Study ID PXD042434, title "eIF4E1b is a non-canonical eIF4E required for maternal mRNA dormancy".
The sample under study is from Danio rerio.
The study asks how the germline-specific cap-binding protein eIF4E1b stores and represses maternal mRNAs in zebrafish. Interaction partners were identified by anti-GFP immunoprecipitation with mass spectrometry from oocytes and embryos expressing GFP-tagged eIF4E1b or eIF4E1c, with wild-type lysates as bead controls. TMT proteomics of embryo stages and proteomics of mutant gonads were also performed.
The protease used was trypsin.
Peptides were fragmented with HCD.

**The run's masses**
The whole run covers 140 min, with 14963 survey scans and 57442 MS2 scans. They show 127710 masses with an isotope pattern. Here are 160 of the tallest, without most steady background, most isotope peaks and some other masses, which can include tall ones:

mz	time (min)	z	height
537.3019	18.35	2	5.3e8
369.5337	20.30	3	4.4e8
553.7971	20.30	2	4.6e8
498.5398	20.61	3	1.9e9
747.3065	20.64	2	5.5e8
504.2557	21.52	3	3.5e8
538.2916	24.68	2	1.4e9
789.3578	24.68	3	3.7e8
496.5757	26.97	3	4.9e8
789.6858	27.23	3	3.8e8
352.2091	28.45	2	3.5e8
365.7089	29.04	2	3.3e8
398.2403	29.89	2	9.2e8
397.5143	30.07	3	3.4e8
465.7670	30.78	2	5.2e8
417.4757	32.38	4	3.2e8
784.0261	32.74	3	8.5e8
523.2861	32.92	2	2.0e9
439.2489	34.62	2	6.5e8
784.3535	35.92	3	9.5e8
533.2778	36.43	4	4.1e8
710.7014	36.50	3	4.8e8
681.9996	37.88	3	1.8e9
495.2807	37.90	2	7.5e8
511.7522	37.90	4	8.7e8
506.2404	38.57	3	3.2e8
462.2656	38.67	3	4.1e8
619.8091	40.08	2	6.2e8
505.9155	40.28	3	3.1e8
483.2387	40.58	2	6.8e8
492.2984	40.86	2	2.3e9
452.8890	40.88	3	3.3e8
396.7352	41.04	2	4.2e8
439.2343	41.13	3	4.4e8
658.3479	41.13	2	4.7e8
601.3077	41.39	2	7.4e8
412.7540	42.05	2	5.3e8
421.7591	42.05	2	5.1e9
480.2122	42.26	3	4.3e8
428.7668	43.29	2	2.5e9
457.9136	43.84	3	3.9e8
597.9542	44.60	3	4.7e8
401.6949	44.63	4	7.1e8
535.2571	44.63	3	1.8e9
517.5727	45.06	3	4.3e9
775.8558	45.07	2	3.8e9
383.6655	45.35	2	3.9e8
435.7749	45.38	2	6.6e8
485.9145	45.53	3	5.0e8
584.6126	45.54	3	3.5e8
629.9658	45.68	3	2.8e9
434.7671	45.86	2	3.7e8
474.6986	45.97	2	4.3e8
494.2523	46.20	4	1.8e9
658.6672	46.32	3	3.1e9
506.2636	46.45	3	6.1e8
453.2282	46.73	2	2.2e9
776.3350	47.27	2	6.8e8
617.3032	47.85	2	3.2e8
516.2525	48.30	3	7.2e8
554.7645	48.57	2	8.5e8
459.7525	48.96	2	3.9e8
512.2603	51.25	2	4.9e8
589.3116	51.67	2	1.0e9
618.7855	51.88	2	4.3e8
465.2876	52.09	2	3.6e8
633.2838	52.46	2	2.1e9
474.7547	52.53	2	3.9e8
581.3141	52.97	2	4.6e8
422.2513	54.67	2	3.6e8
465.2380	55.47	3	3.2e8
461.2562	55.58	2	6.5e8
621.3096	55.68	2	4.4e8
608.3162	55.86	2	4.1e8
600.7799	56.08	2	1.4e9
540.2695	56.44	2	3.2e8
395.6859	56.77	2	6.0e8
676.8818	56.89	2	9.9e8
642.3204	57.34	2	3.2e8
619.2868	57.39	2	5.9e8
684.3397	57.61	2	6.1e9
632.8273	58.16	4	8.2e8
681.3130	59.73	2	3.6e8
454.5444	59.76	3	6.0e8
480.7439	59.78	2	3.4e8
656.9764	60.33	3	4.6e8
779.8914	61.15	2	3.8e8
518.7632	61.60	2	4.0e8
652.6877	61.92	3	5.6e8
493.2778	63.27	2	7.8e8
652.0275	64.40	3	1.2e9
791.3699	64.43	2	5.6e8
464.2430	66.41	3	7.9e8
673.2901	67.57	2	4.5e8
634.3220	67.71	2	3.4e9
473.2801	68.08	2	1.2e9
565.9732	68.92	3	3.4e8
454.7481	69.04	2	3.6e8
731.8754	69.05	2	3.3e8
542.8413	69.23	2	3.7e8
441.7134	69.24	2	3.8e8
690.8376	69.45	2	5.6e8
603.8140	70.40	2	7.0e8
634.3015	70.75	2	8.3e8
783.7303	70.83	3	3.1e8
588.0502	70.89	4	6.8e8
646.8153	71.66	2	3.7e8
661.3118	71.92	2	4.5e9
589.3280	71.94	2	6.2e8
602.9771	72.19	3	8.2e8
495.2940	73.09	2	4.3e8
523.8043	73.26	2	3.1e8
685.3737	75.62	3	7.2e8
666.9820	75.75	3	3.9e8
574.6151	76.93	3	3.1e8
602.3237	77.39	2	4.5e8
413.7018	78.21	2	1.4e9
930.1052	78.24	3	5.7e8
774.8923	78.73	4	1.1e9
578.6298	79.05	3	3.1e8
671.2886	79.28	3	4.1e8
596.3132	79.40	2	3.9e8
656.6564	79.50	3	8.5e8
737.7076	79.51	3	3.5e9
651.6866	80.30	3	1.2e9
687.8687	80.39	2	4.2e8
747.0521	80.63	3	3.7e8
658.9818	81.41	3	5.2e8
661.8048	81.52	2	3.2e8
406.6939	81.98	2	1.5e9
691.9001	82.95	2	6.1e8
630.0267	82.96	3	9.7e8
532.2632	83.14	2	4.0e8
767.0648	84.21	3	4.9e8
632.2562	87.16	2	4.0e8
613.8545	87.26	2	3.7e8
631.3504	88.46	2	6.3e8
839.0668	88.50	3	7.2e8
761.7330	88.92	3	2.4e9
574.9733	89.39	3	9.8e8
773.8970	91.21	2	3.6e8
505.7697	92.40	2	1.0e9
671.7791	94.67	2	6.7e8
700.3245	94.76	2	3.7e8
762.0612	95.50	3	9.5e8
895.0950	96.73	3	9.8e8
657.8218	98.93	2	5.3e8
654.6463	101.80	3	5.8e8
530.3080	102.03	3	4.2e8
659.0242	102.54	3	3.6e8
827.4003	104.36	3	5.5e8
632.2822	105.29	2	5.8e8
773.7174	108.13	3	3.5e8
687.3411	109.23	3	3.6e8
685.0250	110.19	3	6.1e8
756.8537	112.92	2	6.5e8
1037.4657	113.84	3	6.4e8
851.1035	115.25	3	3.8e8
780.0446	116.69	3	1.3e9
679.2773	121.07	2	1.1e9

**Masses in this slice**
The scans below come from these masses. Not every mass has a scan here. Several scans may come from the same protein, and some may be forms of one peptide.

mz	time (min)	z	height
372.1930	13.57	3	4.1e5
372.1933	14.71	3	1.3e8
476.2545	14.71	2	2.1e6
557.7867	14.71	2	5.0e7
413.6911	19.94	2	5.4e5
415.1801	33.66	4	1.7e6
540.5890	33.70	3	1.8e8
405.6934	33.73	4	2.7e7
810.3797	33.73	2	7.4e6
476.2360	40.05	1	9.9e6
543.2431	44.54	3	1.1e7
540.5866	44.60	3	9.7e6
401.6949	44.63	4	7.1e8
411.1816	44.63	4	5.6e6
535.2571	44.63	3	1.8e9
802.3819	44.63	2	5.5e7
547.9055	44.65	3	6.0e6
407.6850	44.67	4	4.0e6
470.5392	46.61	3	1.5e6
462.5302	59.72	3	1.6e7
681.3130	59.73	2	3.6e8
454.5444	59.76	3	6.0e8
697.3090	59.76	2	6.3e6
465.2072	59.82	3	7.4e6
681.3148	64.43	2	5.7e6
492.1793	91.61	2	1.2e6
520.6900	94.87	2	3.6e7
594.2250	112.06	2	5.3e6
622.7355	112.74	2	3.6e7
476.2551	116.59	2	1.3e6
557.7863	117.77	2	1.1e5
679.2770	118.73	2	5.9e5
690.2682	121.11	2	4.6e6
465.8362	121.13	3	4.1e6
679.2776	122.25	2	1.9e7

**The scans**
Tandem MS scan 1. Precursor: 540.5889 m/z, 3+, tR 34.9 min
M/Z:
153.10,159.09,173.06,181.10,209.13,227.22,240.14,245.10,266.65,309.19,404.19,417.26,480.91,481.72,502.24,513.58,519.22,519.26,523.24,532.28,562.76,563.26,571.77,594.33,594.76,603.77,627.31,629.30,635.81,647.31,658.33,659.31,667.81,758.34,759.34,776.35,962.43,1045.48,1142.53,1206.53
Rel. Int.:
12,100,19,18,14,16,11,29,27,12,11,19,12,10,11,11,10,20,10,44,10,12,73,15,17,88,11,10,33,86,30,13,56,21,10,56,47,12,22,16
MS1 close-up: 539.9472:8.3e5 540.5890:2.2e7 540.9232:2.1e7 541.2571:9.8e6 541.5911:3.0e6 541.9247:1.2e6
What each peak is:
159.09: immonium W
173.06: b2
209.13: y3²⁺
245.10: internal-PM[Oxidation]
266.65: y4²⁺
417.26: y3
481.72: y7²⁺
502.24: y12³⁺
519.26: precursor-CH4SO³⁺
532.28: y4
571.77: y9-CH4SO²⁺
594.33: b6-CH4SO
594.76: y9-H2O²⁺
603.77: y9²⁺
629.30: y5-H2O
635.81: y10-CH4SO²⁺
647.31: y5
658.33: b6
667.81: y10²⁺
758.34: y6-H2O
776.35: y6
962.43: y7
1045.48: y8-CH4SO
1142.53: y9-CH4SO
1206.53: y9
Top hit: DGIKPM[Oxidation]WEDDRNK - secure
Source protein: Eukaryotic translation initiation factor 4E family member 1c isoform X1 (eif4e1c, A0AC58H109)

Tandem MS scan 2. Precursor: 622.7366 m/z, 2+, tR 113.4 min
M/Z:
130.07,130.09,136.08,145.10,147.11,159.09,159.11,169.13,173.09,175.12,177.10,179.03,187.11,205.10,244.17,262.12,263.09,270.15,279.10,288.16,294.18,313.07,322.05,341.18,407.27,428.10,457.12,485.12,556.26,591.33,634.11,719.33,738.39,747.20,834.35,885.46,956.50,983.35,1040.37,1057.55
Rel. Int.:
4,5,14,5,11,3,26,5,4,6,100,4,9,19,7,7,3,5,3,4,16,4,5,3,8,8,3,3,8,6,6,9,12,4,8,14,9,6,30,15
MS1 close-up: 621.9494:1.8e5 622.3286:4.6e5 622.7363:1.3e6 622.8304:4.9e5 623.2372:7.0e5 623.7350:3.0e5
What each peak is:
130.09: y1-NH3
136.08: immonium Y
147.11: y1
177.10: a2
205.10: b2
262.12: b3
263.09: internal-C[+45.9877]L
279.10: internal-DY
294.18: y2
313.07: internal-YC[+45.9877]
322.05: internal-GC[+45.9877]D
407.27: y3
428.10: internal-C[+45.9877]DY
485.12: internal-GC[+45.9877]DY
556.26: y4
719.33: y5
834.35: y6
983.35: y7
1040.37: y8
Top hit: GFGC[+45.9877]DYC[+45.9877]LFK - probable
Source protein: Eukaryotic translation initiation factor 4E family member 1c isoform X1 (eif4e1c, A0AC58H109)

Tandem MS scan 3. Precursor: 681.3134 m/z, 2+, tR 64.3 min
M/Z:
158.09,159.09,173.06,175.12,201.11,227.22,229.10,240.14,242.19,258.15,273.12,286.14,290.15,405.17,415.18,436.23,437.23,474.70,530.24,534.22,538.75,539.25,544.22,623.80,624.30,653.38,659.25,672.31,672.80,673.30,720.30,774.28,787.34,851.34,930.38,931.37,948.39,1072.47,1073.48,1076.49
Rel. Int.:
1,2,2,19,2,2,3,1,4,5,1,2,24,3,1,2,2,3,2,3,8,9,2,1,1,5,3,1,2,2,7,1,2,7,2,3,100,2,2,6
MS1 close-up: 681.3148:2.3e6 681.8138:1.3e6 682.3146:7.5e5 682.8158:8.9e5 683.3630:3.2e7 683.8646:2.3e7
Against scan 1, the neutral mass is about 258.13 Da lighter. Recurring here: that scan's b2. Shifted by that mass, divided by the ion's charge: that scan's y9 to 948.39 (y7 here), y9²⁺ to 474.70 (y7²⁺ here), y10²⁺ to 538.75 (y8²⁺ here).
What each peak is:
158.09: y1-NH3
159.09: immonium W
173.06: b2
175.12: y1
201.11: internal-PM-CO
229.10: internal-PM
242.19: internal-IK
258.15: a3
273.12: y2-NH3
286.14: b3
290.15: y2
405.17: y3
415.18: internal-PMW
474.70: y7²⁺
530.24: y8-NH3²⁺
534.22: y4
538.75: y8²⁺
539.25: y8²⁺ isotope
544.22: internal-PMWE
623.80: y10²⁺
624.30: y10²⁺ isotope
659.25: internal-PMWED
672.31: precursor-H2O²⁺
672.80: precursor-NH3²⁺
720.30: y5
774.28: internal-PMWEDD
851.34: y6
930.38: y7-H2O
931.37: y7-NH3
948.39: y7
1072.47: b9
1073.48: b9 isotope
1076.49: y8
Top hit: DGIKPMWEDDR - secure
Source protein: Eukaryotic translation initiation factor 4E family member 1c isoform X1 (eif4e1c, A0AC58H109)

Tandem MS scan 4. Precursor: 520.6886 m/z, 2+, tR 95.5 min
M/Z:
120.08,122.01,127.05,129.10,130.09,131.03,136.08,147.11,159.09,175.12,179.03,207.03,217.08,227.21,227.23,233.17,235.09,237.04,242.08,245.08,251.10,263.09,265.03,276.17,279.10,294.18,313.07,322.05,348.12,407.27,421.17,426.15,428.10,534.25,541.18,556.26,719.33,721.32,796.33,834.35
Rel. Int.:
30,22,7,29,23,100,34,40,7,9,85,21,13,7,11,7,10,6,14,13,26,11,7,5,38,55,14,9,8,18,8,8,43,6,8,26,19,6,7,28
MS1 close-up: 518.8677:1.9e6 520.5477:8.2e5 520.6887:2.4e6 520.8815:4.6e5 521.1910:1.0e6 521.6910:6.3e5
Compared with scan 2, the neutral mass is about 204.10 Da lighter. Recurring here: that scan's y1, y2, y3, y4, y5 and y6.
What each peak is:
120.08: immonium F
129.10: y1-H2O
130.09: y1-NH3
136.08: immonium Y
147.11: y1
179.03: a2
207.03: b2
235.09: internal-C[+45.9877]L-CO
237.04: internal-C[+45.9877]D-CO
251.10: internal-DY-CO
263.09: internal-C[+45.9877]L
265.03: internal-C[+45.9877]D
276.17: y2-H2O
279.10: internal-DY
294.18: y2
313.07: internal-YC[+45.9877]
322.05: b3
407.27: y3
426.15: internal-YC[+45.9877]L
428.10: internal-C[+45.9877]DY
541.18: internal-DYC[+45.9877]L
556.26: y4
719.33: y5
834.35: y6
Top hit: GC[+45.9877]DYC[+45.9877]LFK - probable
Source protein: Eukaryotic translation initiation factor 4E family member 1c isoform X1 (eif4e1c, A0AC58H109)

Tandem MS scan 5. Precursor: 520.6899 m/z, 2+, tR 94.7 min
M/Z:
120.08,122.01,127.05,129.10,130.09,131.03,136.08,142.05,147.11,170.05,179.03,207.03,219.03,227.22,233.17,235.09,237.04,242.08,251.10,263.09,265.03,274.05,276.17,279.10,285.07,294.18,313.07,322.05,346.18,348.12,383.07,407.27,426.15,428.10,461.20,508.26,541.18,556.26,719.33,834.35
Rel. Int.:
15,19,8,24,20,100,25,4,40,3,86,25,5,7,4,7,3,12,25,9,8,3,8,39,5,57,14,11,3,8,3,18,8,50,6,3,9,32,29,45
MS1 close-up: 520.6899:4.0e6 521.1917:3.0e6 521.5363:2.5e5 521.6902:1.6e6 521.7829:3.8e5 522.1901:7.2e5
Same precursor as scan 4. The peaks in common include scan 4's b2, b3, y1, y2, y3, y4, y5 and y6.
What each peak is:
120.08: immonium F
129.10: y1-H2O
130.09: y1-NH3
136.08: immonium Y
147.11: y1
179.03: a2
207.03: b2
235.09: internal-C[+45.9877]L-CO
237.04: internal-C[+45.9877]D-CO
251.10: internal-DY-CO
263.09: internal-C[+45.9877]L
265.03: internal-C[+45.9877]D
276.17: y2-H2O
279.10: internal-DY
285.07: internal-YC[+45.9877]-CO
294.18: y2
313.07: internal-YC[+45.9877]
322.05: b3
407.27: y3
426.15: internal-YC[+45.9877]L
428.10: internal-C[+45.9877]DY
541.18: internal-DYC[+45.9877]L
556.26: y4
719.33: y5
834.35: y6
Top hit: GC[+45.9877]DYC[+45.9877]LFK - probable
Source protein: Eukaryotic translation initiation factor 4E family member 1c isoform X1 (eif4e1c, A0AC58H109)

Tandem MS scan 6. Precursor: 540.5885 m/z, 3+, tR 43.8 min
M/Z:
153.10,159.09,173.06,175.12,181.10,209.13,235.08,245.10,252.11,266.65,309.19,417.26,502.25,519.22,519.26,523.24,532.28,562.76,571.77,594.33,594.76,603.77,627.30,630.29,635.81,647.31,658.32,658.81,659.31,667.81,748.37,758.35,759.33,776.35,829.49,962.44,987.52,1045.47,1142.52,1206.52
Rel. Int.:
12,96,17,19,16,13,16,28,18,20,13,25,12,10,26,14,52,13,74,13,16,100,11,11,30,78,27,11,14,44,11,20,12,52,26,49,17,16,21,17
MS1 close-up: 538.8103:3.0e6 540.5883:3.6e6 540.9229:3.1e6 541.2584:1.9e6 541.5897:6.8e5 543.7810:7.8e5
The same precursor as scan 1, but 9 min later. Shared peaks include scan 1's y4²⁺, y5, y6, y7, y9, y9²⁺, y10²⁺ and y12³⁺.
What each peak is:
159.09: immonium W
173.06: b2
209.13: y3²⁺
245.10: internal-PM[Oxidation]
266.65: y4²⁺
417.26: y3
502.25: y12³⁺
519.26: precursor-CH4SO³⁺
532.28: y4
571.77: y9-CH4SO²⁺
594.33: b6-CH4SO
594.76: y9-H2O²⁺
603.77: y9²⁺
635.81: y10-CH4SO²⁺
647.31: y5
658.32: b6
658.81: y10-H2O²⁺
659.31: y10-H2O²⁺ isotope
667.81: y10²⁺
758.35: y6-H2O
759.33: y6-NH3
776.35: y6
962.44: y7
1045.47: y8-CH4SO
1142.52: y9-CH4SO
1206.52: y9
Top hit: DGIKPM[Oxidation]WEDDRNK - secure
Source protein: Eukaryotic translation initiation factor 4E family member 1c isoform X1 (eif4e1c, A0AC58H109)

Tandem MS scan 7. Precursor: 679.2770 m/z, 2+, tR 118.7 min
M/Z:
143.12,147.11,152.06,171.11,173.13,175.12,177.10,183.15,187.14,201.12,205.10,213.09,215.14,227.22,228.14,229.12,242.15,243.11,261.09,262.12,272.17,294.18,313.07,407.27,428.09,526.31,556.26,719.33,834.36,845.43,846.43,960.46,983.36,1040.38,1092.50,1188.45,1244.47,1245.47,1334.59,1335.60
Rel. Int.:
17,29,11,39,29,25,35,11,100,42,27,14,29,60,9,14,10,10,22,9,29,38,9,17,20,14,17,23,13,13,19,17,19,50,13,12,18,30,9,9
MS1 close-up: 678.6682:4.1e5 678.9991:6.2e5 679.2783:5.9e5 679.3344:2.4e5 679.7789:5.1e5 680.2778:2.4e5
Against scan 2, this peptide measures about 113.08 Da heavier. Shared peaks include that scan's y1, y2, y3, y4, y5, y6, y7 and y8.
What each peak is:
143.12: a2
147.11: y1
171.11: b2
262.12: internal-GFG
294.18: y2
407.27: y3
428.09: internal-C[+45.9877]DY
556.26: y4
719.33: y5
834.36: y6
983.36: y7
1040.38: y8
1244.47: y10
Top hit: LGFGC[+45.9877]DYC[+45.9877]LFK - probable
Source protein: Eukaryotic translation initiation factor 4E family member 1c isoform X1 (eif4e1c, A0AC58H109)

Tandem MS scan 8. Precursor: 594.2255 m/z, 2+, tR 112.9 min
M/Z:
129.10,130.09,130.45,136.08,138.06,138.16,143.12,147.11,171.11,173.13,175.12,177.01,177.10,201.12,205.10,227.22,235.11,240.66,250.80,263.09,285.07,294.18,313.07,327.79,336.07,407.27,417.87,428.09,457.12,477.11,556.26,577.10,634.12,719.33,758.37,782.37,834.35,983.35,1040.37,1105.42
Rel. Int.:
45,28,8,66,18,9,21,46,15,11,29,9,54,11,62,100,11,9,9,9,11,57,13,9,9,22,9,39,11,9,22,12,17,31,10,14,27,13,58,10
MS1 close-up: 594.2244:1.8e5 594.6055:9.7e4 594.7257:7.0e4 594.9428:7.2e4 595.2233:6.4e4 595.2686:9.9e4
Relative to scan 2, this peptide measures about 57.02 Da lighter. Shared peaks include that scan's y1, y2, y3, y4, y5, y6, y7 and y8. Moved by the same mass: scan 2's b3 to 205.10 (b2 here).
What each peak is:
129.10: y1-H2O
130.09: y1-NH3
136.08: immonium Y
147.11: y1
177.10: a2
205.10: b2
263.09: internal-C[+45.9877]L
285.07: internal-YC[+45.9877]-CO
294.18: y2
313.07: internal-YC[+45.9877]
407.27: y3
428.09: internal-C[+45.9877]DY
556.26: y4
577.10: internal-C[+45.9877]DYC[+45.9877]
719.33: y5
834.35: y6
983.35: y7
1040.37: y8
Top hit: FGC[+45.9877]DYC[+45.9877]LFK - probable
Source protein: Eukaryotic translation initiation factor 4E family member 1c isoform X1 (eif4e1c, A0AC58H109)

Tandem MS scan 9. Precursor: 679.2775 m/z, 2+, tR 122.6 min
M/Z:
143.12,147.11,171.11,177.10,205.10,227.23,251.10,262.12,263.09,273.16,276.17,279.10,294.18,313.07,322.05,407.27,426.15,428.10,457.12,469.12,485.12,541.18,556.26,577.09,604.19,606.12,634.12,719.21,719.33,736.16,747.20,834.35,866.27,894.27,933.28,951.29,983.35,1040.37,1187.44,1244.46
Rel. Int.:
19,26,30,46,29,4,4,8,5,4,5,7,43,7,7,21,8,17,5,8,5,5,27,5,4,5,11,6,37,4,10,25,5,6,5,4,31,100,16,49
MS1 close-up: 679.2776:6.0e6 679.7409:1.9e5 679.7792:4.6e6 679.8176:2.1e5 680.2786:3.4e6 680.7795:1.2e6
Same precursor as scan 7, but 4 min later. Recurring here: scan 7's y2, y3, y4, y5, y6, y7, y8 and y10.
What each peak is:
143.12: a2
147.11: y1
171.11: b2
177.10: internal-GF-CO
205.10: internal-GF
251.10: internal-DY-CO
262.12: internal-GFG
263.09: internal-C[+45.9877]L
276.17: y2-H2O
279.10: internal-DY
294.18: y2
313.07: internal-YC[+45.9877]
322.05: internal-GC[+45.9877]D
407.27: y3
426.15: internal-YC[+45.9877]L
428.10: internal-C[+45.9877]DY
469.12: internal-FGC[+45.9877]D
485.12: internal-GC[+45.9877]DY
541.18: internal-DYC[+45.9877]L
556.26: y4
577.09: internal-C[+45.9877]DYC[+45.9877]
719.33: y5
834.35: y6
933.28: b8-H2O
951.29: b8
983.35: y7
1040.37: y8
1187.44: y9
1244.46: y10
Top hit: LGFGC[+45.9877]DYC[+45.9877]LFK - probable
Source protein: Eukaryotic translation initiation factor 4E family member 1c isoform X1 (eif4e1c, A0AC58H109)

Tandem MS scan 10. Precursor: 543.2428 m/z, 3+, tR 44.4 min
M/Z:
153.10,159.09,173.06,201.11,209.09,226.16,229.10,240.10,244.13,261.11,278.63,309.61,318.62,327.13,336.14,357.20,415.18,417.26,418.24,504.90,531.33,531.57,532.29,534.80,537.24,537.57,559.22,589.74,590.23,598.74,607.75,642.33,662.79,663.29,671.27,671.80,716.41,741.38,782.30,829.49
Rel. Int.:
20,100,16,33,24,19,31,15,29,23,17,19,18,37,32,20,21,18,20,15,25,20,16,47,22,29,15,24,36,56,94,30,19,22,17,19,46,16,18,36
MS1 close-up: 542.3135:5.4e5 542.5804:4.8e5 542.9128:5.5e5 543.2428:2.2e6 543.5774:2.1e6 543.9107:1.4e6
Relative to scan 1, this peptide measures about 7.96 Da heavier. Shared peaks include that scan's b2, y3 and y4. Moved by the same mass, divided by the ion's charge: scan 1's y9²⁺ to 607.75, y10²⁺ to 671.80, y12³⁺ to 504.90.
What each peak is:
159.09: immonium W
173.06: b2
201.11: internal-PM-CO
226.16: internal-KP
229.10: internal-PM
244.13: y2-NH3
327.13: y5-H2O²⁺
336.14: y5²⁺
357.20: internal-KPM
415.18: internal-PMW
417.26: y3
504.90: y12³⁺
532.29: y4
537.24: precursor-H2O³⁺
537.57: precursor-NH3³⁺
559.22: y8²⁺
598.74: y9-H2O²⁺
607.75: y9²⁺
642.33: b6
662.79: y10-H2O²⁺
663.29: y10-H2O²⁺ isotope
671.27: y5
671.80: y10²⁺
782.30: y6-H2O
Top hit: DGIKPMWEDDRNK plus an aluminium ion in place of three protons (+23.958 Da), site not determined - probable
Source protein: Eukaryotic translation initiation factor 4E family member 1c isoform X1 (eif4e1c, A0AC58H109)

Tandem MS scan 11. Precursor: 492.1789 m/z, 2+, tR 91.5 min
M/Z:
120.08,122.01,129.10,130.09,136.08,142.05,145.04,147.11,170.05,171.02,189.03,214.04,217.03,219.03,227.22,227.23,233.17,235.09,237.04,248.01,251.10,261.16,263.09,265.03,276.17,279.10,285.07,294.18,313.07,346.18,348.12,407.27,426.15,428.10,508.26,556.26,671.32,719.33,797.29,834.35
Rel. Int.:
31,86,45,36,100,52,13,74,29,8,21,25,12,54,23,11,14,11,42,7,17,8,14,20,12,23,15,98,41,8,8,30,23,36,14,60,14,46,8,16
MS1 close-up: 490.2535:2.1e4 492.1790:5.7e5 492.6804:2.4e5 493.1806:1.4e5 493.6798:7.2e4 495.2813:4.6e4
Relative to scan 4, the neutral mass is about 57.02 Da lighter. The peaks in common include that scan's y1, y2, y3, y4, y5 and y6. Moved by the same mass: that scan's b3 to 265.03 (b2 here).
What each peak is:
120.08: immonium F
122.01: a1
129.10: y1-H2O
130.09: y1-NH3
136.08: immonium Y
147.11: y1
233.17: internal-LF-CO
235.09: internal-C[+45.9877]L-CO
237.04: a2
251.10: internal-DY-CO
261.16: internal-LF
263.09: internal-C[+45.9877]L
265.03: b2
276.17: y2-H2O
279.10: internal-DY
285.07: internal-YC[+45.9877]-CO
294.18: y2
313.07: internal-YC[+45.9877]
407.27: y3
426.15: internal-YC[+45.9877]L
428.10: b3
556.26: y4
719.33: y5
834.35: y6
Top hit: C[+45.9877]DYC[+45.9877]LFK - probable
Source protein: Eukaryotic translation initiation factor 4E family member 1c isoform X1 (eif4e1c, A0AC58H109)

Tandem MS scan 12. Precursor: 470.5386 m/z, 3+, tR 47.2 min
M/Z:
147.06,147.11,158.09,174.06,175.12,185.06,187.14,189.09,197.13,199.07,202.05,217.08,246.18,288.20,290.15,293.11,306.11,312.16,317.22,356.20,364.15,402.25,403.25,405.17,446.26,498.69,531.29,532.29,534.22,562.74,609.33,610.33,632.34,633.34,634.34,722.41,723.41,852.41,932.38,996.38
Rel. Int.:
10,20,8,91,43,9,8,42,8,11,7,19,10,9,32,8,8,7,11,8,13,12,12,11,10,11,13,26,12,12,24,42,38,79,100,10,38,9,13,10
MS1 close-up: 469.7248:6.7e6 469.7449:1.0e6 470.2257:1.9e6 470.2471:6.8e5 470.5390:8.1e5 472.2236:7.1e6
Against scan 3, the neutral mass is about 47.98 Da heavier. Recurring here: scan 3's y1, y2, y3 and y4. Moved by the same mass, divided by the ion's charge: scan 3's y7 to 996.38, y7²⁺ to 498.69, y8²⁺ to 562.74.
What each peak is:
158.09: y1-NH3
175.12: y1
290.15: y2
405.17: y3
498.69: y7²⁺
534.22: y4
562.74: y8²⁺
932.38: y7-CH4SO
996.38: y7
Top hit: DGIKPM[Oxidation]W[Dioxidation]EDDR - probable
Source protein: Eukaryotic translation initiation factor 4E family member 1c isoform X1 (eif4e1c, A0AC58H109)

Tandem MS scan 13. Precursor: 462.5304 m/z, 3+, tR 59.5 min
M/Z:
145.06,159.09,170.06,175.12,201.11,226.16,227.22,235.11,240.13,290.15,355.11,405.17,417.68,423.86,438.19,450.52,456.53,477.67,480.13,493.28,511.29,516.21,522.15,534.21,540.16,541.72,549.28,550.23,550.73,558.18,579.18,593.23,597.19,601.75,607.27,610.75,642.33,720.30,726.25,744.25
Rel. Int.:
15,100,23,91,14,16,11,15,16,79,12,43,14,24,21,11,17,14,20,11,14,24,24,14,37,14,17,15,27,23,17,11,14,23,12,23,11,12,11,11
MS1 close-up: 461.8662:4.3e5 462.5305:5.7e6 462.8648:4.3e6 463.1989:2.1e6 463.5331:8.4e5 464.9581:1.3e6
Relative to scan 3, this peptide measures about 23.96 Da heavier. Recurring here: that scan's y1, y2 and y3. Moved by the same mass, divided by the ion's charge: scan 3's y4 to 558.18, y5 to 744.25, y8²⁺ to 550.73.
What each peak is:
145.06: a2
159.09: immonium W
175.12: y1
226.16: internal-KP
290.15: y2
405.17: y3
456.53: precursor-H2O³⁺
477.67: y7-H2O²⁺
493.28: b5-H2O
511.29: b5
540.16: y4-H2O
541.72: y8-H2O²⁺
550.73: y8²⁺
558.18: y4
607.27: y9²⁺
642.33: b6
726.25: y5-H2O
744.25: y5
Top hit: DGIKPMWEDDR, carrying an aluminium ion in place of three protons (+23.958 Da) at an undetermined site - probable
Source protein: Eukaryotic translation initiation factor 4E family member 1c isoform X1 (eif4e1c, A0AC58H109)

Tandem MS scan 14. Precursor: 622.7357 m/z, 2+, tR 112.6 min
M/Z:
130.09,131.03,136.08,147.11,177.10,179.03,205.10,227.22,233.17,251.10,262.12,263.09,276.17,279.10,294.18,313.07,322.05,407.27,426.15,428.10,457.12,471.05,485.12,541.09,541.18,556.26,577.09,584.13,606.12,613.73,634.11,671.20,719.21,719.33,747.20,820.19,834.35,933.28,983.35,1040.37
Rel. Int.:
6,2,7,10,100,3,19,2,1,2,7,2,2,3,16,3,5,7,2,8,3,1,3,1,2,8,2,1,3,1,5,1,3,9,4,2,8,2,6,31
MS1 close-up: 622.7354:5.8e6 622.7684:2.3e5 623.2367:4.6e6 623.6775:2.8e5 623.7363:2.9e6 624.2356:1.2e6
Same precursor as scan 2. Recurring here: that scan's y1, y2, y3, y4, y5, y6, y7 and y8.
What each peak is:
130.09: y1-NH3
136.08: immonium Y
147.11: y1
177.10: a2
205.10: b2
251.10: internal-DY-CO
262.12: b3
263.09: internal-C[+45.9877]L
276.17: y2-H2O
279.10: internal-DY
294.18: y2
313.07: internal-YC[+45.9877]
322.05: internal-GC[+45.9877]D
407.27: y3
426.15: internal-YC[+45.9877]L
428.10: internal-C[+45.9877]DY
485.12: internal-GC[+45.9877]DY
541.18: internal-DYC[+45.9877]L
556.26: y4
577.09: internal-C[+45.9877]DYC[+45.9877]
613.73: precursor-H2O²⁺
671.20: b6-H2O
719.33: y5
820.19: b7-H2O
834.35: y6
933.28: b8-H2O
983.35: y7
1040.37: y8
Top hit: GFGC[+45.9877]DYC[+45.9877]LFK - probable
Source protein: Eukaryotic translation initiation factor 4E family member 1c isoform X1 (eif4e1c, A0AC58H109)

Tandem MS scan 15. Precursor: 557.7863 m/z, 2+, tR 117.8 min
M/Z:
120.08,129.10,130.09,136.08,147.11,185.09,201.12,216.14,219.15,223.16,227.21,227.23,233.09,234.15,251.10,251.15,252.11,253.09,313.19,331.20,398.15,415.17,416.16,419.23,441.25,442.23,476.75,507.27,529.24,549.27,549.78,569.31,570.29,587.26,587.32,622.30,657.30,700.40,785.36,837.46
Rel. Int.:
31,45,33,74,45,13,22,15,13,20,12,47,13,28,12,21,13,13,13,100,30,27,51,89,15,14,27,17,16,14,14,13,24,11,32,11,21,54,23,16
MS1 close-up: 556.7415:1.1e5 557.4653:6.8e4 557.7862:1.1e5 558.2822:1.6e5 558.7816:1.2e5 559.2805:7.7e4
What each peak is:
129.10: y1-H2O
130.09: y1-NH3
136.08: immonium Y
147.11: y1
185.09: internal-PS
216.14: y2-H2O
223.16: internal-HI-CO
234.15: y2
251.15: internal-HI
252.11: internal-NH
313.19: y3-H2O
331.20: y3
398.15: b3-NH3
415.17: b3
419.23: y7²⁺
441.25: y4-H2O
442.23: y4-NH3
507.27: internal-HIQQ
549.27: precursor-NH3²⁺
549.78: precursor-NH3²⁺ isotope
569.31: y5-H2O
570.29: y5-NH3
587.32: y5
700.40: y6
837.46: y7
Top hit: YNHIQQPSK - secure
Source protein: Eukaryotic translation initiation factor 4E family member 1c isoform X1 (eif4e1c, A0AC58H109)

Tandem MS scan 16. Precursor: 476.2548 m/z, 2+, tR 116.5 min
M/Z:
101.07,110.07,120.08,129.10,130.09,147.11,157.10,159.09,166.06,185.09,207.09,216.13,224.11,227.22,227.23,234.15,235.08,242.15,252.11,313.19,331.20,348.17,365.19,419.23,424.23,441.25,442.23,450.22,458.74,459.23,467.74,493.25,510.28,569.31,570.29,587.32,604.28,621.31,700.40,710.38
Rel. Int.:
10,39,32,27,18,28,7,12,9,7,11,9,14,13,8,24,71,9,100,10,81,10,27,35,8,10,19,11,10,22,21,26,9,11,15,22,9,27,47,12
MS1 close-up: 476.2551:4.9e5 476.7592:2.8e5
Relative to scan 15, the neutral mass is about 163.06 Da lighter. The peaks in common include that scan's y1, y2, y3, y5, y6 and y7²⁺. Shifted by that mass: that scan's b3 to 252.11 (b2 here).
What each peak is:
101.07: immonium Q
110.07: immonium H
129.10: y1-H2O
130.09: y1-NH3
147.11: y1
157.10: internal-PS-CO
185.09: internal-PS
216.13: y2-H2O
224.11: a2
234.15: y2
235.08: b2-NH3
242.15: internal-IQ
252.11: b2
313.19: y3-H2O
331.20: y3
348.17: b3-NH3
365.19: b3
419.23: y7²⁺
441.25: y4-H2O
442.23: y4-NH3
467.74: precursor-NH3²⁺
493.25: b4
569.31: y5-H2O
570.29: y5-NH3
587.32: y5
604.28: b5-NH3
621.31: b5
700.40: y6
Top hit: NHIQQPSK - secure
Source protein: Eukaryotic translation initiation factor 4E family member 1c isoform X1 (eif4e1c, A0AC58H109)

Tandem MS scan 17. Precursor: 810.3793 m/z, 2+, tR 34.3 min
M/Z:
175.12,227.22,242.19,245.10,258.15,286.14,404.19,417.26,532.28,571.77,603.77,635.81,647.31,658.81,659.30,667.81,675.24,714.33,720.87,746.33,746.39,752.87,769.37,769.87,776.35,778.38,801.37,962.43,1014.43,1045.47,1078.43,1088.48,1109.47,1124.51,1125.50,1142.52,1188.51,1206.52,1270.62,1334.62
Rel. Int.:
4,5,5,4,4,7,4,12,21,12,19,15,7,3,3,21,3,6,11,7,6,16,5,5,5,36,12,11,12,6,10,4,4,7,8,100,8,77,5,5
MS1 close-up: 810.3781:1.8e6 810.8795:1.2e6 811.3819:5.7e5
Same neutral mass as scan 6, in a different charge state, but 10 min earlier. Shared peaks include that scan's y3, y4, y5, y6, y7, y9, y9²⁺ and y10²⁺.
What each peak is:
242.19: internal-IK
245.10: internal-PM[Oxidation]
258.15: a3
286.14: b3
417.26: y3
532.28: y4
571.77: y9-CH4SO²⁺
603.77: y9²⁺
635.81: y10-CH4SO²⁺
647.31: y5
658.81: y10-H2O²⁺
659.30: y10-NH3²⁺
667.81: y10²⁺
675.24: internal-PM[Oxidation]WED
720.87: y12-CH4SO²⁺
752.87: y12²⁺
776.35: y6
778.38: precursor-CH4SO²⁺
801.37: precursor-H2O²⁺
962.43: y7
1045.47: y8-CH4SO
1088.48: b9
1109.47: y8
1142.52: y9-CH4SO
1188.51: y9-H2O
1206.52: y9
1270.62: y10-CH4SO
1334.62: y10
Top hit: DGIKPM[Oxidation]WEDDRNK - secure
Source protein: Eukaryotic translation initiation factor 4E family member 1c isoform X1 (eif4e1c, A0AC58H109)

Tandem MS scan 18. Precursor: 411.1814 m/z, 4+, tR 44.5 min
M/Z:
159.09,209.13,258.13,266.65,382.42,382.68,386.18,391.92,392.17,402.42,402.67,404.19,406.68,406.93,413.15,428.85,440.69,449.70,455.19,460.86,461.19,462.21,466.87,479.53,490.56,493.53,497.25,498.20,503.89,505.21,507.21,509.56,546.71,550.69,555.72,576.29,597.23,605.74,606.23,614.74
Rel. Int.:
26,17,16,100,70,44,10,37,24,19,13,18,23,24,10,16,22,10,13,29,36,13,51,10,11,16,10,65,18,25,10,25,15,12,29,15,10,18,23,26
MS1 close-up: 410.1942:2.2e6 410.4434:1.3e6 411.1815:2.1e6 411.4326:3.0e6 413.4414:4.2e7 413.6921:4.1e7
Against scan 1, the neutral mass is about 21.95 Da heavier. Recurring here: scan 1's y3²⁺ and y4²⁺. Moved by the same mass, divided by the ion's charge: scan 1's y9²⁺ to 614.74, y12³⁺ to 509.56.
What each peak is:
159.09: immonium W
209.13: y3²⁺
258.13: y4-NH3²⁺
266.65: y4²⁺
382.42: y12⁴⁺
382.68: y12⁴⁺ isotope
386.18: internal-DRN
406.68: precursor-H2O⁴⁺
406.93: precursor-NH3⁴⁺
461.19: b11³⁺
490.56: y11³⁺
498.20: b8²⁺
509.56: y12³⁺
546.71: b9-H2O²⁺
555.72: b9²⁺
605.74: y9-H2O²⁺
606.23: y9-NH3²⁺
614.74: y9²⁺
Top hit: DGIKPMWEDDRNK + a calcium ion in place of two protons (+37.947 Da) (site open) - probable
Source protein: Eukaryotic translation initiation factor 4E family member 1c isoform X1 (eif4e1c, A0AC58H109)

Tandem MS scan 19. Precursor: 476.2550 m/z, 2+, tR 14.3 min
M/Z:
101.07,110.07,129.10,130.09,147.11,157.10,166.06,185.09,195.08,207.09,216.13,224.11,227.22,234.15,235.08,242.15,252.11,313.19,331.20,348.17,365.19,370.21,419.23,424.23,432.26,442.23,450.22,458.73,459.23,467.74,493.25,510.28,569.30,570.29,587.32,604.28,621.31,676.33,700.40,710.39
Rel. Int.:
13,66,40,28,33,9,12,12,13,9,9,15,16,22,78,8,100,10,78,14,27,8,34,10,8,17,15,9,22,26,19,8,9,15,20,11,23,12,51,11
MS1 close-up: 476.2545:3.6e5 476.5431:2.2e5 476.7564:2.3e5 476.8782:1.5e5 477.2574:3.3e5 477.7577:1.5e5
The same precursor as scan 16, but 102 min earlier. Shared peaks include that scan's b4, b5, y1, y2, y3, y5, y6 and y7²⁺.
What each peak is:
101.07: immonium Q
110.07: immonium H
129.10: y1-H2O
130.09: y1-NH3
147.11: y1
157.10: internal-PS-CO
185.09: internal-PS
216.13: y2-H2O
224.11: a2
234.15: y2
235.08: b2-NH3
242.15: internal-IQ
252.11: b2
313.19: y3-H2O
331.20: y3
348.17: b3-NH3
365.19: b3
370.21: internal-IQQ
419.23: y7²⁺
442.23: y4-NH3
467.74: precursor-NH3²⁺
493.25: b4
569.30: y5-H2O
570.29: y5-NH3
587.32: y5
604.28: b5-NH3
621.31: b5
700.40: y6
Top hit: NHIQQPSK - secure
Source protein: Eukaryotic translation initiation factor 4E family member 1c isoform X1 (eif4e1c, A0AC58H109)

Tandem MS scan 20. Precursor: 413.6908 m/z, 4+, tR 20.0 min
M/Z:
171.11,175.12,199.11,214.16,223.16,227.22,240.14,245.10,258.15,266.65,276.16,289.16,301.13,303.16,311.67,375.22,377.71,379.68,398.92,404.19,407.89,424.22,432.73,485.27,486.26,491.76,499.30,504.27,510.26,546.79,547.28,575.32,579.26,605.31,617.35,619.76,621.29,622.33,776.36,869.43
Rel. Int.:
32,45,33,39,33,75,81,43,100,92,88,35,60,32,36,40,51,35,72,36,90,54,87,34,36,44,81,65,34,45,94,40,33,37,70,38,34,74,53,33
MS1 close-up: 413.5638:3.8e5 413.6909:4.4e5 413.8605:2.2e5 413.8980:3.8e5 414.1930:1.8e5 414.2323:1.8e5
What each peak is: no assignments
Top hit: not identified

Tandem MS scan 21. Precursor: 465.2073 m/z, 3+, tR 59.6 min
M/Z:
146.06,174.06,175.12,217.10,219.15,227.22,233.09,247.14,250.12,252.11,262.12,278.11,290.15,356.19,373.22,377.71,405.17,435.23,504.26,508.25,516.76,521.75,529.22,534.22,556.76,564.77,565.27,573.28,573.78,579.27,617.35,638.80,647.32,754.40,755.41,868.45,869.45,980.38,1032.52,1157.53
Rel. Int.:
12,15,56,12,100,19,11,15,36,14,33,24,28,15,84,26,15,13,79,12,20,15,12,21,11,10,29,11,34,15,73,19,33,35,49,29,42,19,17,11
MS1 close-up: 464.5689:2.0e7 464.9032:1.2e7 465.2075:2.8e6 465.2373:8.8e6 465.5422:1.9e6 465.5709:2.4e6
What each peak is:
175.12: y1
247.14: b5-H2O²⁺
290.15: y2
405.17: y3
534.22: y4
980.38: y7
Top hit: DGIKPMW[Dioxidation]EDDR - outside chance
Source protein: Eukaryotic translation initiation factor 4E family member 1c isoform X1 (eif4e1c, A0AC58H109), if the peptide is right

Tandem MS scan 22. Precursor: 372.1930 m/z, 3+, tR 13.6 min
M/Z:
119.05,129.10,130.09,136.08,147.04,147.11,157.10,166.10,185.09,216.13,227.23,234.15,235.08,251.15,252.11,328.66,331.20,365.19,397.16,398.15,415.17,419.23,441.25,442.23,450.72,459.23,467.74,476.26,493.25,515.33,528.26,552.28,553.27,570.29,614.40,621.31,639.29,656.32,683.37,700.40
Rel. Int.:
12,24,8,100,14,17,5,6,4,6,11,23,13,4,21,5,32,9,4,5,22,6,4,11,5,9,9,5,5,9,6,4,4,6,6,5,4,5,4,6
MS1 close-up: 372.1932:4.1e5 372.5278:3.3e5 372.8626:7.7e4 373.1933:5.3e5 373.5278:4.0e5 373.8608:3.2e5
The same neutral mass as scan 15, in a different charge state, but 104 min earlier. Shared peaks include scan 15's b3, y1, y2, y3, y6 and y7²⁺.
What each peak is:
129.10: y1-H2O
130.09: y1-NH3
136.08: immonium Y
147.11: y1
157.10: y3-H2O²⁺
166.10: y3²⁺
185.09: internal-PS
216.13: y2-H2O
234.15: y2
251.15: internal-HI
252.11: internal-NH
328.66: b5²⁺
331.20: y3
365.19: internal-NHI
397.16: b3-H2O
398.15: b3-NH3
415.17: b3
419.23: y7²⁺
441.25: y4-H2O
442.23: y4-NH3
467.74: y8-NH3²⁺
476.26: y8²⁺
493.25: internal-NHIQ
528.26: b4
570.29: y5-NH3
639.29: b5-NH3
656.32: b5
683.37: y6-NH3
700.40: y6
Top hit: YNHIQQPSK - secure
Source protein: Eukaryotic translation initiation factor 4E family member 1c isoform X1 (eif4e1c, A0AC58H109)

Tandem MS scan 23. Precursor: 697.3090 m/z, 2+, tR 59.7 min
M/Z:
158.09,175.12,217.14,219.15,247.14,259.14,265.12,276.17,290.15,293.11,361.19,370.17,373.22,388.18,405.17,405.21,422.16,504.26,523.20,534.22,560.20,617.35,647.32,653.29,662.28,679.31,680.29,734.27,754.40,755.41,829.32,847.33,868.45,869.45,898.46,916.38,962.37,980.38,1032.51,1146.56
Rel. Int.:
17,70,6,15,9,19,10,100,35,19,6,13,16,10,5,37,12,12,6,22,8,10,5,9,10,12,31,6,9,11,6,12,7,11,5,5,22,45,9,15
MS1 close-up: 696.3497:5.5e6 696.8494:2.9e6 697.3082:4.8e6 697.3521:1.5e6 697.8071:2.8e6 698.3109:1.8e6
Compared with scan 12, this peptide measures about 15.99 Da lighter. Recurring here: that scan's y1, y2, y3 and y4. Shifted by that mass: that scan's y7 to 980.38.
What each peak is:
158.09: y1-NH3
175.12: y1
247.14: b5-H2O²⁺
290.15: y2
405.17: y3
534.22: y4
734.27: y5-H2O
962.37: y7-H2O
980.38: y7
Top hit: DGIKPMW[Dioxidation]EDDR - probable
Source protein: Eukaryotic translation initiation factor 4E family member 1c isoform X1 (eif4e1c, A0AC58H109)

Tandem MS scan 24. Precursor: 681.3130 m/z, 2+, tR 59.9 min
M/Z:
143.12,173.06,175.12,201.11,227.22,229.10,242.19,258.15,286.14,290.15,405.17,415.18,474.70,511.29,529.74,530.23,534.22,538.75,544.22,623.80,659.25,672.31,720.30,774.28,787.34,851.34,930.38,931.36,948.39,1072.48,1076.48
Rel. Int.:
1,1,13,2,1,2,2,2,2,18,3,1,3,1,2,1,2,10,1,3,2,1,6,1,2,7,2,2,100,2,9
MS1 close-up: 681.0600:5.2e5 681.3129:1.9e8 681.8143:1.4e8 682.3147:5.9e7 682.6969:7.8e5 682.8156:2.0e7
Same precursor as scan 3, but 4 min earlier. Shared peaks include scan 3's y4, y5, y6, y7, y7²⁺, y8, y8²⁺ and y10²⁺.
What each peak is:
173.06: b2
175.12: y1
201.11: internal-PM-CO
229.10: internal-PM
242.19: internal-IK
258.15: a3
286.14: b3
290.15: y2
405.17: y3
415.18: internal-PMW
474.70: y7²⁺
511.29: b5
529.74: y8-H2O²⁺
530.23: y8-NH3²⁺
534.22: y4
538.75: y8²⁺
544.22: internal-PMWE
623.80: y10²⁺
659.25: internal-PMWED
672.31: precursor-H2O²⁺
720.30: y5
774.28: internal-PMWEDD
851.34: y6
930.38: y7-H2O
931.36: y7-NH3
948.39: y7
1072.48: b9
1076.48: y8
Top hit: DGIKPMWEDDR - secure
Source protein: Eukaryotic translation initiation factor 4E family member 1c isoform X1 (eif4e1c, A0AC58H109)

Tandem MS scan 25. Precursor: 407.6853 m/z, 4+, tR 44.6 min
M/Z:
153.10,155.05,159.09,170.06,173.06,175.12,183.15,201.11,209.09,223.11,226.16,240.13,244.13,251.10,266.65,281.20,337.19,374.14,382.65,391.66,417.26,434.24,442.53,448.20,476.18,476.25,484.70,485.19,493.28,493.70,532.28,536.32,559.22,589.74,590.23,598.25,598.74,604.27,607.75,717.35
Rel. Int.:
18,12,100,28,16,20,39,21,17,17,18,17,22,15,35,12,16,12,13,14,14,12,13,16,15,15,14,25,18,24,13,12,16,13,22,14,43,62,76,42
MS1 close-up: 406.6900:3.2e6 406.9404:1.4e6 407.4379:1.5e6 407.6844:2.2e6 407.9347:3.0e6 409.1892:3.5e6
The same neutral mass as scan 10, in a different charge state and at about the same time. Recurring here: that scan's b2, y3, y4, y8²⁺ and y9²⁺.
What each peak is:
155.05: b2-H2O
159.09: immonium W
173.06: b2
226.16: internal-KP
244.13: y2-NH3
266.65: y4²⁺
391.66: y6-H2O²⁺
417.26: y3
448.20: y10³⁺
484.70: y7-H2O²⁺
485.19: y7-NH3²⁺
493.28: b5-H2O
493.70: y7²⁺
532.28: y4
559.22: y8²⁺
598.74: y9-H2O²⁺
607.75: y9²⁺
Top hit: DGIKPMWEDDRNK and an aluminium ion in place of three protons (+23.958 Da), position not fixed by the fragments - probable
Source protein: Eukaryotic translation initiation factor 4E family member 1c isoform X1 (eif4e1c, A0AC58H109)

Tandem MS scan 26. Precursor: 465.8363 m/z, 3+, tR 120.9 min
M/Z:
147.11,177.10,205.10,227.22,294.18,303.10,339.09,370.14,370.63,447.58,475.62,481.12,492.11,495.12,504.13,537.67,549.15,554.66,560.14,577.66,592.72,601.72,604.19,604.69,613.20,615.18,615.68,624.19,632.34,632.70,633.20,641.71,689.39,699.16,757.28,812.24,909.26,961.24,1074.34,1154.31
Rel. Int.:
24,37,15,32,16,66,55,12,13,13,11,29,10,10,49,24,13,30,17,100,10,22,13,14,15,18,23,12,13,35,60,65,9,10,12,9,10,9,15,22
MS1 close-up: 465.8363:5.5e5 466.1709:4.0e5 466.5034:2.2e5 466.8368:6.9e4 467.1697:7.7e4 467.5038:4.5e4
What each peak is:
147.11: y1
294.18: y2
604.19: y9-H2O²⁺
604.69: y9-NH3²⁺
613.20: y9²⁺
632.70: y10-H2O²⁺
633.20: y10-NH3²⁺
641.71: y10²⁺
Top hit: LGFGC[Methylthio]DYC[Methylthio]LFK, carrying a calcium ion in place of two protons (+37.947 Da) at an undetermined site - uncertain
Source protein: Eukaryotic translation initiation factor 4E family member 1c isoform X1 (eif4e1c, A0AC58H109), if the peptide is right

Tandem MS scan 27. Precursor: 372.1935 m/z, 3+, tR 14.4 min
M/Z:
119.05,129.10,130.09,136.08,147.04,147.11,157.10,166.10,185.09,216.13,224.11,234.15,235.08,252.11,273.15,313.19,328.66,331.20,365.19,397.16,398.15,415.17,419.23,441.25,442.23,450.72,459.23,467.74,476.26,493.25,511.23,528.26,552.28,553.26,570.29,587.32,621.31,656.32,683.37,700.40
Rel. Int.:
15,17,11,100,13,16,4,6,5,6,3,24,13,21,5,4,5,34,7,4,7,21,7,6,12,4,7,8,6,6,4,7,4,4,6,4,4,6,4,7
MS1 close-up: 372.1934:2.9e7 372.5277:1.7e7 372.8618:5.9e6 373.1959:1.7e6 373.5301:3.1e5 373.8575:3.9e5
The same neutral mass as scan 15, in a different charge state, but 103 min earlier. Shared peaks include that scan's b3, y1, y2, y3, y5, y6 and y7²⁺.
What each peak is:
129.10: y1-H2O
130.09: y1-NH3
136.08: immonium Y
147.11: y1
157.10: y3-H2O²⁺
166.10: y3²⁺
185.09: internal-PS
216.13: y2-H2O
224.11: internal-NH-CO
234.15: y2
252.11: internal-NH
313.19: y3-H2O
328.66: b5²⁺
331.20: y3
365.19: internal-NHI
397.16: b3-H2O
398.15: b3-NH3
415.17: b3
419.23: y7²⁺
441.25: y4-H2O
442.23: y4-NH3
467.74: y8-NH3²⁺
476.26: y8²⁺
493.25: internal-NHIQ
511.23: b4-NH3
528.26: b4
570.29: y5-NH3
587.32: y5
656.32: b5
683.37: y6-NH3
700.40: y6
Top hit: YNHIQQPSK - secure
Source protein: Eukaryotic translation initiation factor 4E family member 1c isoform X1 (eif4e1c, A0AC58H109)

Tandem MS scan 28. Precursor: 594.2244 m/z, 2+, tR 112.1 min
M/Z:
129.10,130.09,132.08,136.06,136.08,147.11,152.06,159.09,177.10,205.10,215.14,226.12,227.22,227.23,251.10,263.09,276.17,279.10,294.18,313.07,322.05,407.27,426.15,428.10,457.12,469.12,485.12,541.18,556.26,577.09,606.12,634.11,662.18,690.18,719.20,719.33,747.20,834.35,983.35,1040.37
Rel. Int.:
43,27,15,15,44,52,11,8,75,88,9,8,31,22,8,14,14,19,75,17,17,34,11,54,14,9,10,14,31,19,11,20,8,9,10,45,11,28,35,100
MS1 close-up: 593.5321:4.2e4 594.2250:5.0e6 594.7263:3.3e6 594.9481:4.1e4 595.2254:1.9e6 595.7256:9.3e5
Same precursor as scan 8. The peaks in common include that scan's y1, y2, y3, y4, y5, y6, y7 and y8.
What each peak is:
129.10: y1-H2O
130.09: y1-NH3
136.08: immonium Y
147.11: y1
177.10: a2
205.10: b2
251.10: internal-DY-CO
263.09: internal-C[+45.9877]L
276.17: y2-H2O
279.10: internal-DY
294.18: y2
313.07: internal-YC[+45.9877]
322.05: internal-GC[+45.9877]D
407.27: y3
426.15: internal-YC[+45.9877]L
428.10: internal-C[+45.9877]DY
469.12: b4
485.12: internal-GC[+45.9877]DY
541.18: internal-DYC[+45.9877]L
556.26: y4
577.09: internal-C[+45.9877]DYC[+45.9877]
719.33: y5
834.35: y6
983.35: y7
1040.37: y8
Top hit: FGC[+45.9877]DYC[+45.9877]LFK - probable
Source protein: Eukaryotic translation initiation factor 4E family member 1c isoform X1 (eif4e1c, A0AC58H109)

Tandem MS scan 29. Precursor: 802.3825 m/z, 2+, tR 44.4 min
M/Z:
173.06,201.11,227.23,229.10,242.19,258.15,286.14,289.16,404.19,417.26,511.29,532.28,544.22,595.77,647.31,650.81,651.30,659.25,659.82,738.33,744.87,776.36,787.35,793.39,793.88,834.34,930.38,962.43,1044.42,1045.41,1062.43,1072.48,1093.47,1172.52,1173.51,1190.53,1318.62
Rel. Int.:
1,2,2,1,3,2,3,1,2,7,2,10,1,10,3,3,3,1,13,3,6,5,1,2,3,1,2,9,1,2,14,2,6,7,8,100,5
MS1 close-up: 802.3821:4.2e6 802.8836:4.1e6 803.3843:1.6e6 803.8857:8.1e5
Relative to scan 6, the neutral mass is about 15.99 Da lighter. Shared peaks include that scan's b2, y3, y4, y5, y6 and y7. Shifted by that mass, divided by the ion's charge: scan 6's y9 to 1190.53, y9²⁺ to 595.77, y10²⁺ to 659.82.
What each peak is:
173.06: b2
201.11: internal-PM-CO
229.10: internal-PM
242.19: internal-IK
258.15: a3
286.14: b3
417.26: y3
511.29: b5
532.28: y4
544.22: internal-PMWE
595.77: y9²⁺
647.31: y5
650.81: y10-H2O²⁺
651.30: y10-NH3²⁺
659.25: internal-PMWED
659.82: y10²⁺
744.87: y12²⁺
776.36: y6
962.43: y7
1072.48: b9
1093.47: y8
1172.52: y9-H2O
1173.51: y9-NH3
1190.53: y9
1318.62: y10
Top hit: DGIKPMWEDDRNK - secure
Source protein: Eukaryotic translation initiation factor 4E family member 1c isoform X1 (eif4e1c, A0AC58H109)

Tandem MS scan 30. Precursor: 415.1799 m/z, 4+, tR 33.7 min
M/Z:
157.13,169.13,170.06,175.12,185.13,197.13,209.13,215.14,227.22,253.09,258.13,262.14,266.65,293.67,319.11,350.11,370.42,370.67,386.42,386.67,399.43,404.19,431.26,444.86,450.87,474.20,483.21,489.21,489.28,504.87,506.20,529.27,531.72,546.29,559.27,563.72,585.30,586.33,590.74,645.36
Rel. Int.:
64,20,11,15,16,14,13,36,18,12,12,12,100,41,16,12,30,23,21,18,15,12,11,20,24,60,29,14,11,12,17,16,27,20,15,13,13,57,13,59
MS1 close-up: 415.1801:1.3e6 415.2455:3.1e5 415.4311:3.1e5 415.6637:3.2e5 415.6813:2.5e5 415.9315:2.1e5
What each peak is: no assignments
Top hit: unidentified

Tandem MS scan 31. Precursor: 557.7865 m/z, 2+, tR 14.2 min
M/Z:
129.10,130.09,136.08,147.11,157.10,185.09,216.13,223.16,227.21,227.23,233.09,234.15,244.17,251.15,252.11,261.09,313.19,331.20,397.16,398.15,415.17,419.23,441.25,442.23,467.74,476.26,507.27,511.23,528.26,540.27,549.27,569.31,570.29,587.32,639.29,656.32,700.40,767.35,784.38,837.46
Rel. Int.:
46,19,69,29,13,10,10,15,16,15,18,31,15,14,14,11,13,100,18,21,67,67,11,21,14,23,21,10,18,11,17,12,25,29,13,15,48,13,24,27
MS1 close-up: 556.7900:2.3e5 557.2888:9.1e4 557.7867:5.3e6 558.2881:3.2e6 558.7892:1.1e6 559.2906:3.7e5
The same neutral mass as scan 27, at another charge and at about the same time. The peaks in common include scan 27's b5, y1, y2, y3, y5, y6, y7²⁺ and y8²⁺.
What each peak is:
129.10: y1-H2O
130.09: y1-NH3
136.08: immonium Y
147.11: y1
157.10: internal-PS-CO
185.09: internal-PS
216.13: y2-H2O
223.16: internal-HI-CO
234.15: y2
251.15: internal-HI
252.11: internal-NH
261.09: b2-NH3
313.19: y3-H2O
331.20: y3
397.16: b3-H2O
398.15: b3-NH3
415.17: b3
419.23: y7²⁺
441.25: y4-H2O
442.23: y4-NH3
467.74: y8-NH3²⁺
476.26: y8²⁺
507.27: internal-HIQQ
511.23: b4-NH3
528.26: b4
549.27: precursor-NH3²⁺
569.31: y5-H2O
570.29: y5-NH3
587.32: y5
639.29: b5-NH3
656.32: b5
700.40: y6
767.35: b6-NH3
784.38: b6
837.46: y7
Top hit: YNHIQQPSK - secure
Source protein: Eukaryotic translation initiation factor 4E family member 1c isoform X1 (eif4e1c, A0AC58H109)

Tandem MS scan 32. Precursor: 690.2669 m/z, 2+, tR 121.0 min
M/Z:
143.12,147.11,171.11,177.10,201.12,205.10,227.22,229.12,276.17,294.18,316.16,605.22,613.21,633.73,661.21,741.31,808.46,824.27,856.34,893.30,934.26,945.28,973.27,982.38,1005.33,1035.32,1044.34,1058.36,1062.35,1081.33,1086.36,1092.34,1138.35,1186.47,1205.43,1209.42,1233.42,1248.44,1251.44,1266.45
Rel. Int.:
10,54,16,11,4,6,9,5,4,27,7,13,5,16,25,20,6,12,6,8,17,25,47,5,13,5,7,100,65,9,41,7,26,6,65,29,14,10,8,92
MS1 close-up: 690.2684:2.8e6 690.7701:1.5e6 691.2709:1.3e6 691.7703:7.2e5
What each peak is:
143.12: a2
147.11: y1
171.11: b2
177.10: internal-GF-CO
205.10: internal-GF
276.17: y2-H2O
294.18: y2
605.22: y9²⁺
633.73: y10²⁺
661.21: b6
824.27: b7
856.34: y6
945.28: a8
973.27: b8
1005.33: y7
1044.34: y8-H2O
1058.36: a9
1062.35: y8
1086.36: b9
1205.43: a10
1209.42: y9
1233.42: b10
1248.44: y10-H2O
1266.45: y10
Top hit: LGFGC[Methylthio]DYC[Methylthio]LFK with a sodium ion in place of a proton (+21.982 Da) (unlocalised) - uncertain
Source protein: Eukaryotic translation initiation factor 4E family member 1c isoform X1 (eif4e1c, A0AC58H109), if the peptide is right

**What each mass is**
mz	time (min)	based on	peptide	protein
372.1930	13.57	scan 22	YNHIQQPSK	eif4e1c
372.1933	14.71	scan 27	YNHIQQPSK	eif4e1c
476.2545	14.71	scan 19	NHIQQPSK	eif4e1c
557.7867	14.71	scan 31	YNHIQQPSK	eif4e1c
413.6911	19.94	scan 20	no label	-
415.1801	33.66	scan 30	no label	-
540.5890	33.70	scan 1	DGIKPM[Oxidation]WEDDRNK	eif4e1c
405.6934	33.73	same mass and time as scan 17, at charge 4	DGIKPM[Oxidation]WEDDRNK	eif4e1c
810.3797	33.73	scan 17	DGIKPM[Oxidation]WEDDRNK	eif4e1c
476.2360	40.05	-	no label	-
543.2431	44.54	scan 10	DGIKPMWEDDRNK and an aluminium ion in place of three protons (+23.958 Da), position not fixed by the fragments	eif4e1c
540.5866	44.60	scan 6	DGIKPM[Oxidation]WEDDRNK	eif4e1c
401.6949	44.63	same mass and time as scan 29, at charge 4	DGIKPMWEDDRNK	eif4e1c
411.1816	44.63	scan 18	DGIKPMWEDDRNK with a calcium ion in place of two protons (+37.947 Da) (unlocalised)	eif4e1c
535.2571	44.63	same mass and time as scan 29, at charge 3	DGIKPMWEDDRNK	eif4e1c
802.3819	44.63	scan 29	DGIKPMWEDDRNK	eif4e1c
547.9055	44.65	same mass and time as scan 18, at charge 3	DGIKPMWEDDRNK + a calcium ion in place of two protons (+37.947 Da) (site open)	eif4e1c
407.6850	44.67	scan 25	DGIKPMWEDDRNK and an aluminium ion in place of three protons (+23.958 Da), position not fixed by the fragments	eif4e1c
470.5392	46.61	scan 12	DGIKPM[Oxidation]W[Dioxidation]EDDR	eif4e1c
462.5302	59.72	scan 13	DGIKPMWEDDR, carrying an aluminium ion in place of three protons (+23.958 Da) at an undetermined site	eif4e1c
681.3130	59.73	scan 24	DGIKPMWEDDR	eif4e1c
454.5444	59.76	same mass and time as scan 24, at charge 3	DGIKPMWEDDR	eif4e1c
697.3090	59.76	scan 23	DGIKPMW[Dioxidation]EDDR	eif4e1c
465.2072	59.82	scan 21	DGIKPMW[Dioxidation]EDDR (only a guess)	eif4e1c, if the peptide is right
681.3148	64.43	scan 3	DGIKPMWEDDR	eif4e1c
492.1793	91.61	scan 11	C[+45.9877]DYC[+45.9877]LFK	eif4e1c
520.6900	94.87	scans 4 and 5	GC[+45.9877]DYC[+45.9877]LFK	eif4e1c
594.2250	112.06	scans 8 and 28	FGC[+45.9877]DYC[+45.9877]LFK	eif4e1c
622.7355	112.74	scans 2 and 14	GFGC[+45.9877]DYC[+45.9877]LFK	eif4e1c
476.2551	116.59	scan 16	NHIQQPSK	eif4e1c
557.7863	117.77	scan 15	YNHIQQPSK	eif4e1c
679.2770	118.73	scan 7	LGFGC[+45.9877]DYC[+45.9877]LFK	eif4e1c
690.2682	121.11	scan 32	LGFGC[Methylthio]DYC[Methylthio]LFK, carrying a sodium ion in place of a proton (+21.982 Da) at an undetermined site (only a guess)	eif4e1c, if the peptide is right
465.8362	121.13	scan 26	LGFGC[Methylthio]DYC[Methylthio]LFK plus a calcium ion in place of two protons (+37.947 Da), site not determined (only a guess)	eif4e1c, if the peptide is right
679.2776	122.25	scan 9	LGFGC[+45.9877]DYC[+45.9877]LFK	eif4e1c

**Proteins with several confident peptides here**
- Scans 1, 2, 3, 4, 5, 6, 7, 8, 9, 10, 11, 12, 13, 14, 15, 16, 17, 18, 19, 22, 23, 24, 25, 27, 28, 29 and 31: 9 peptides of Eukaryotic translation initiation factor 4E family member 1c isoform X1 (eif4e1c, A0AC58H109). These scans cover residues 89-121 of its 264 residues. Scans 21, 26 and 32 may belong here too.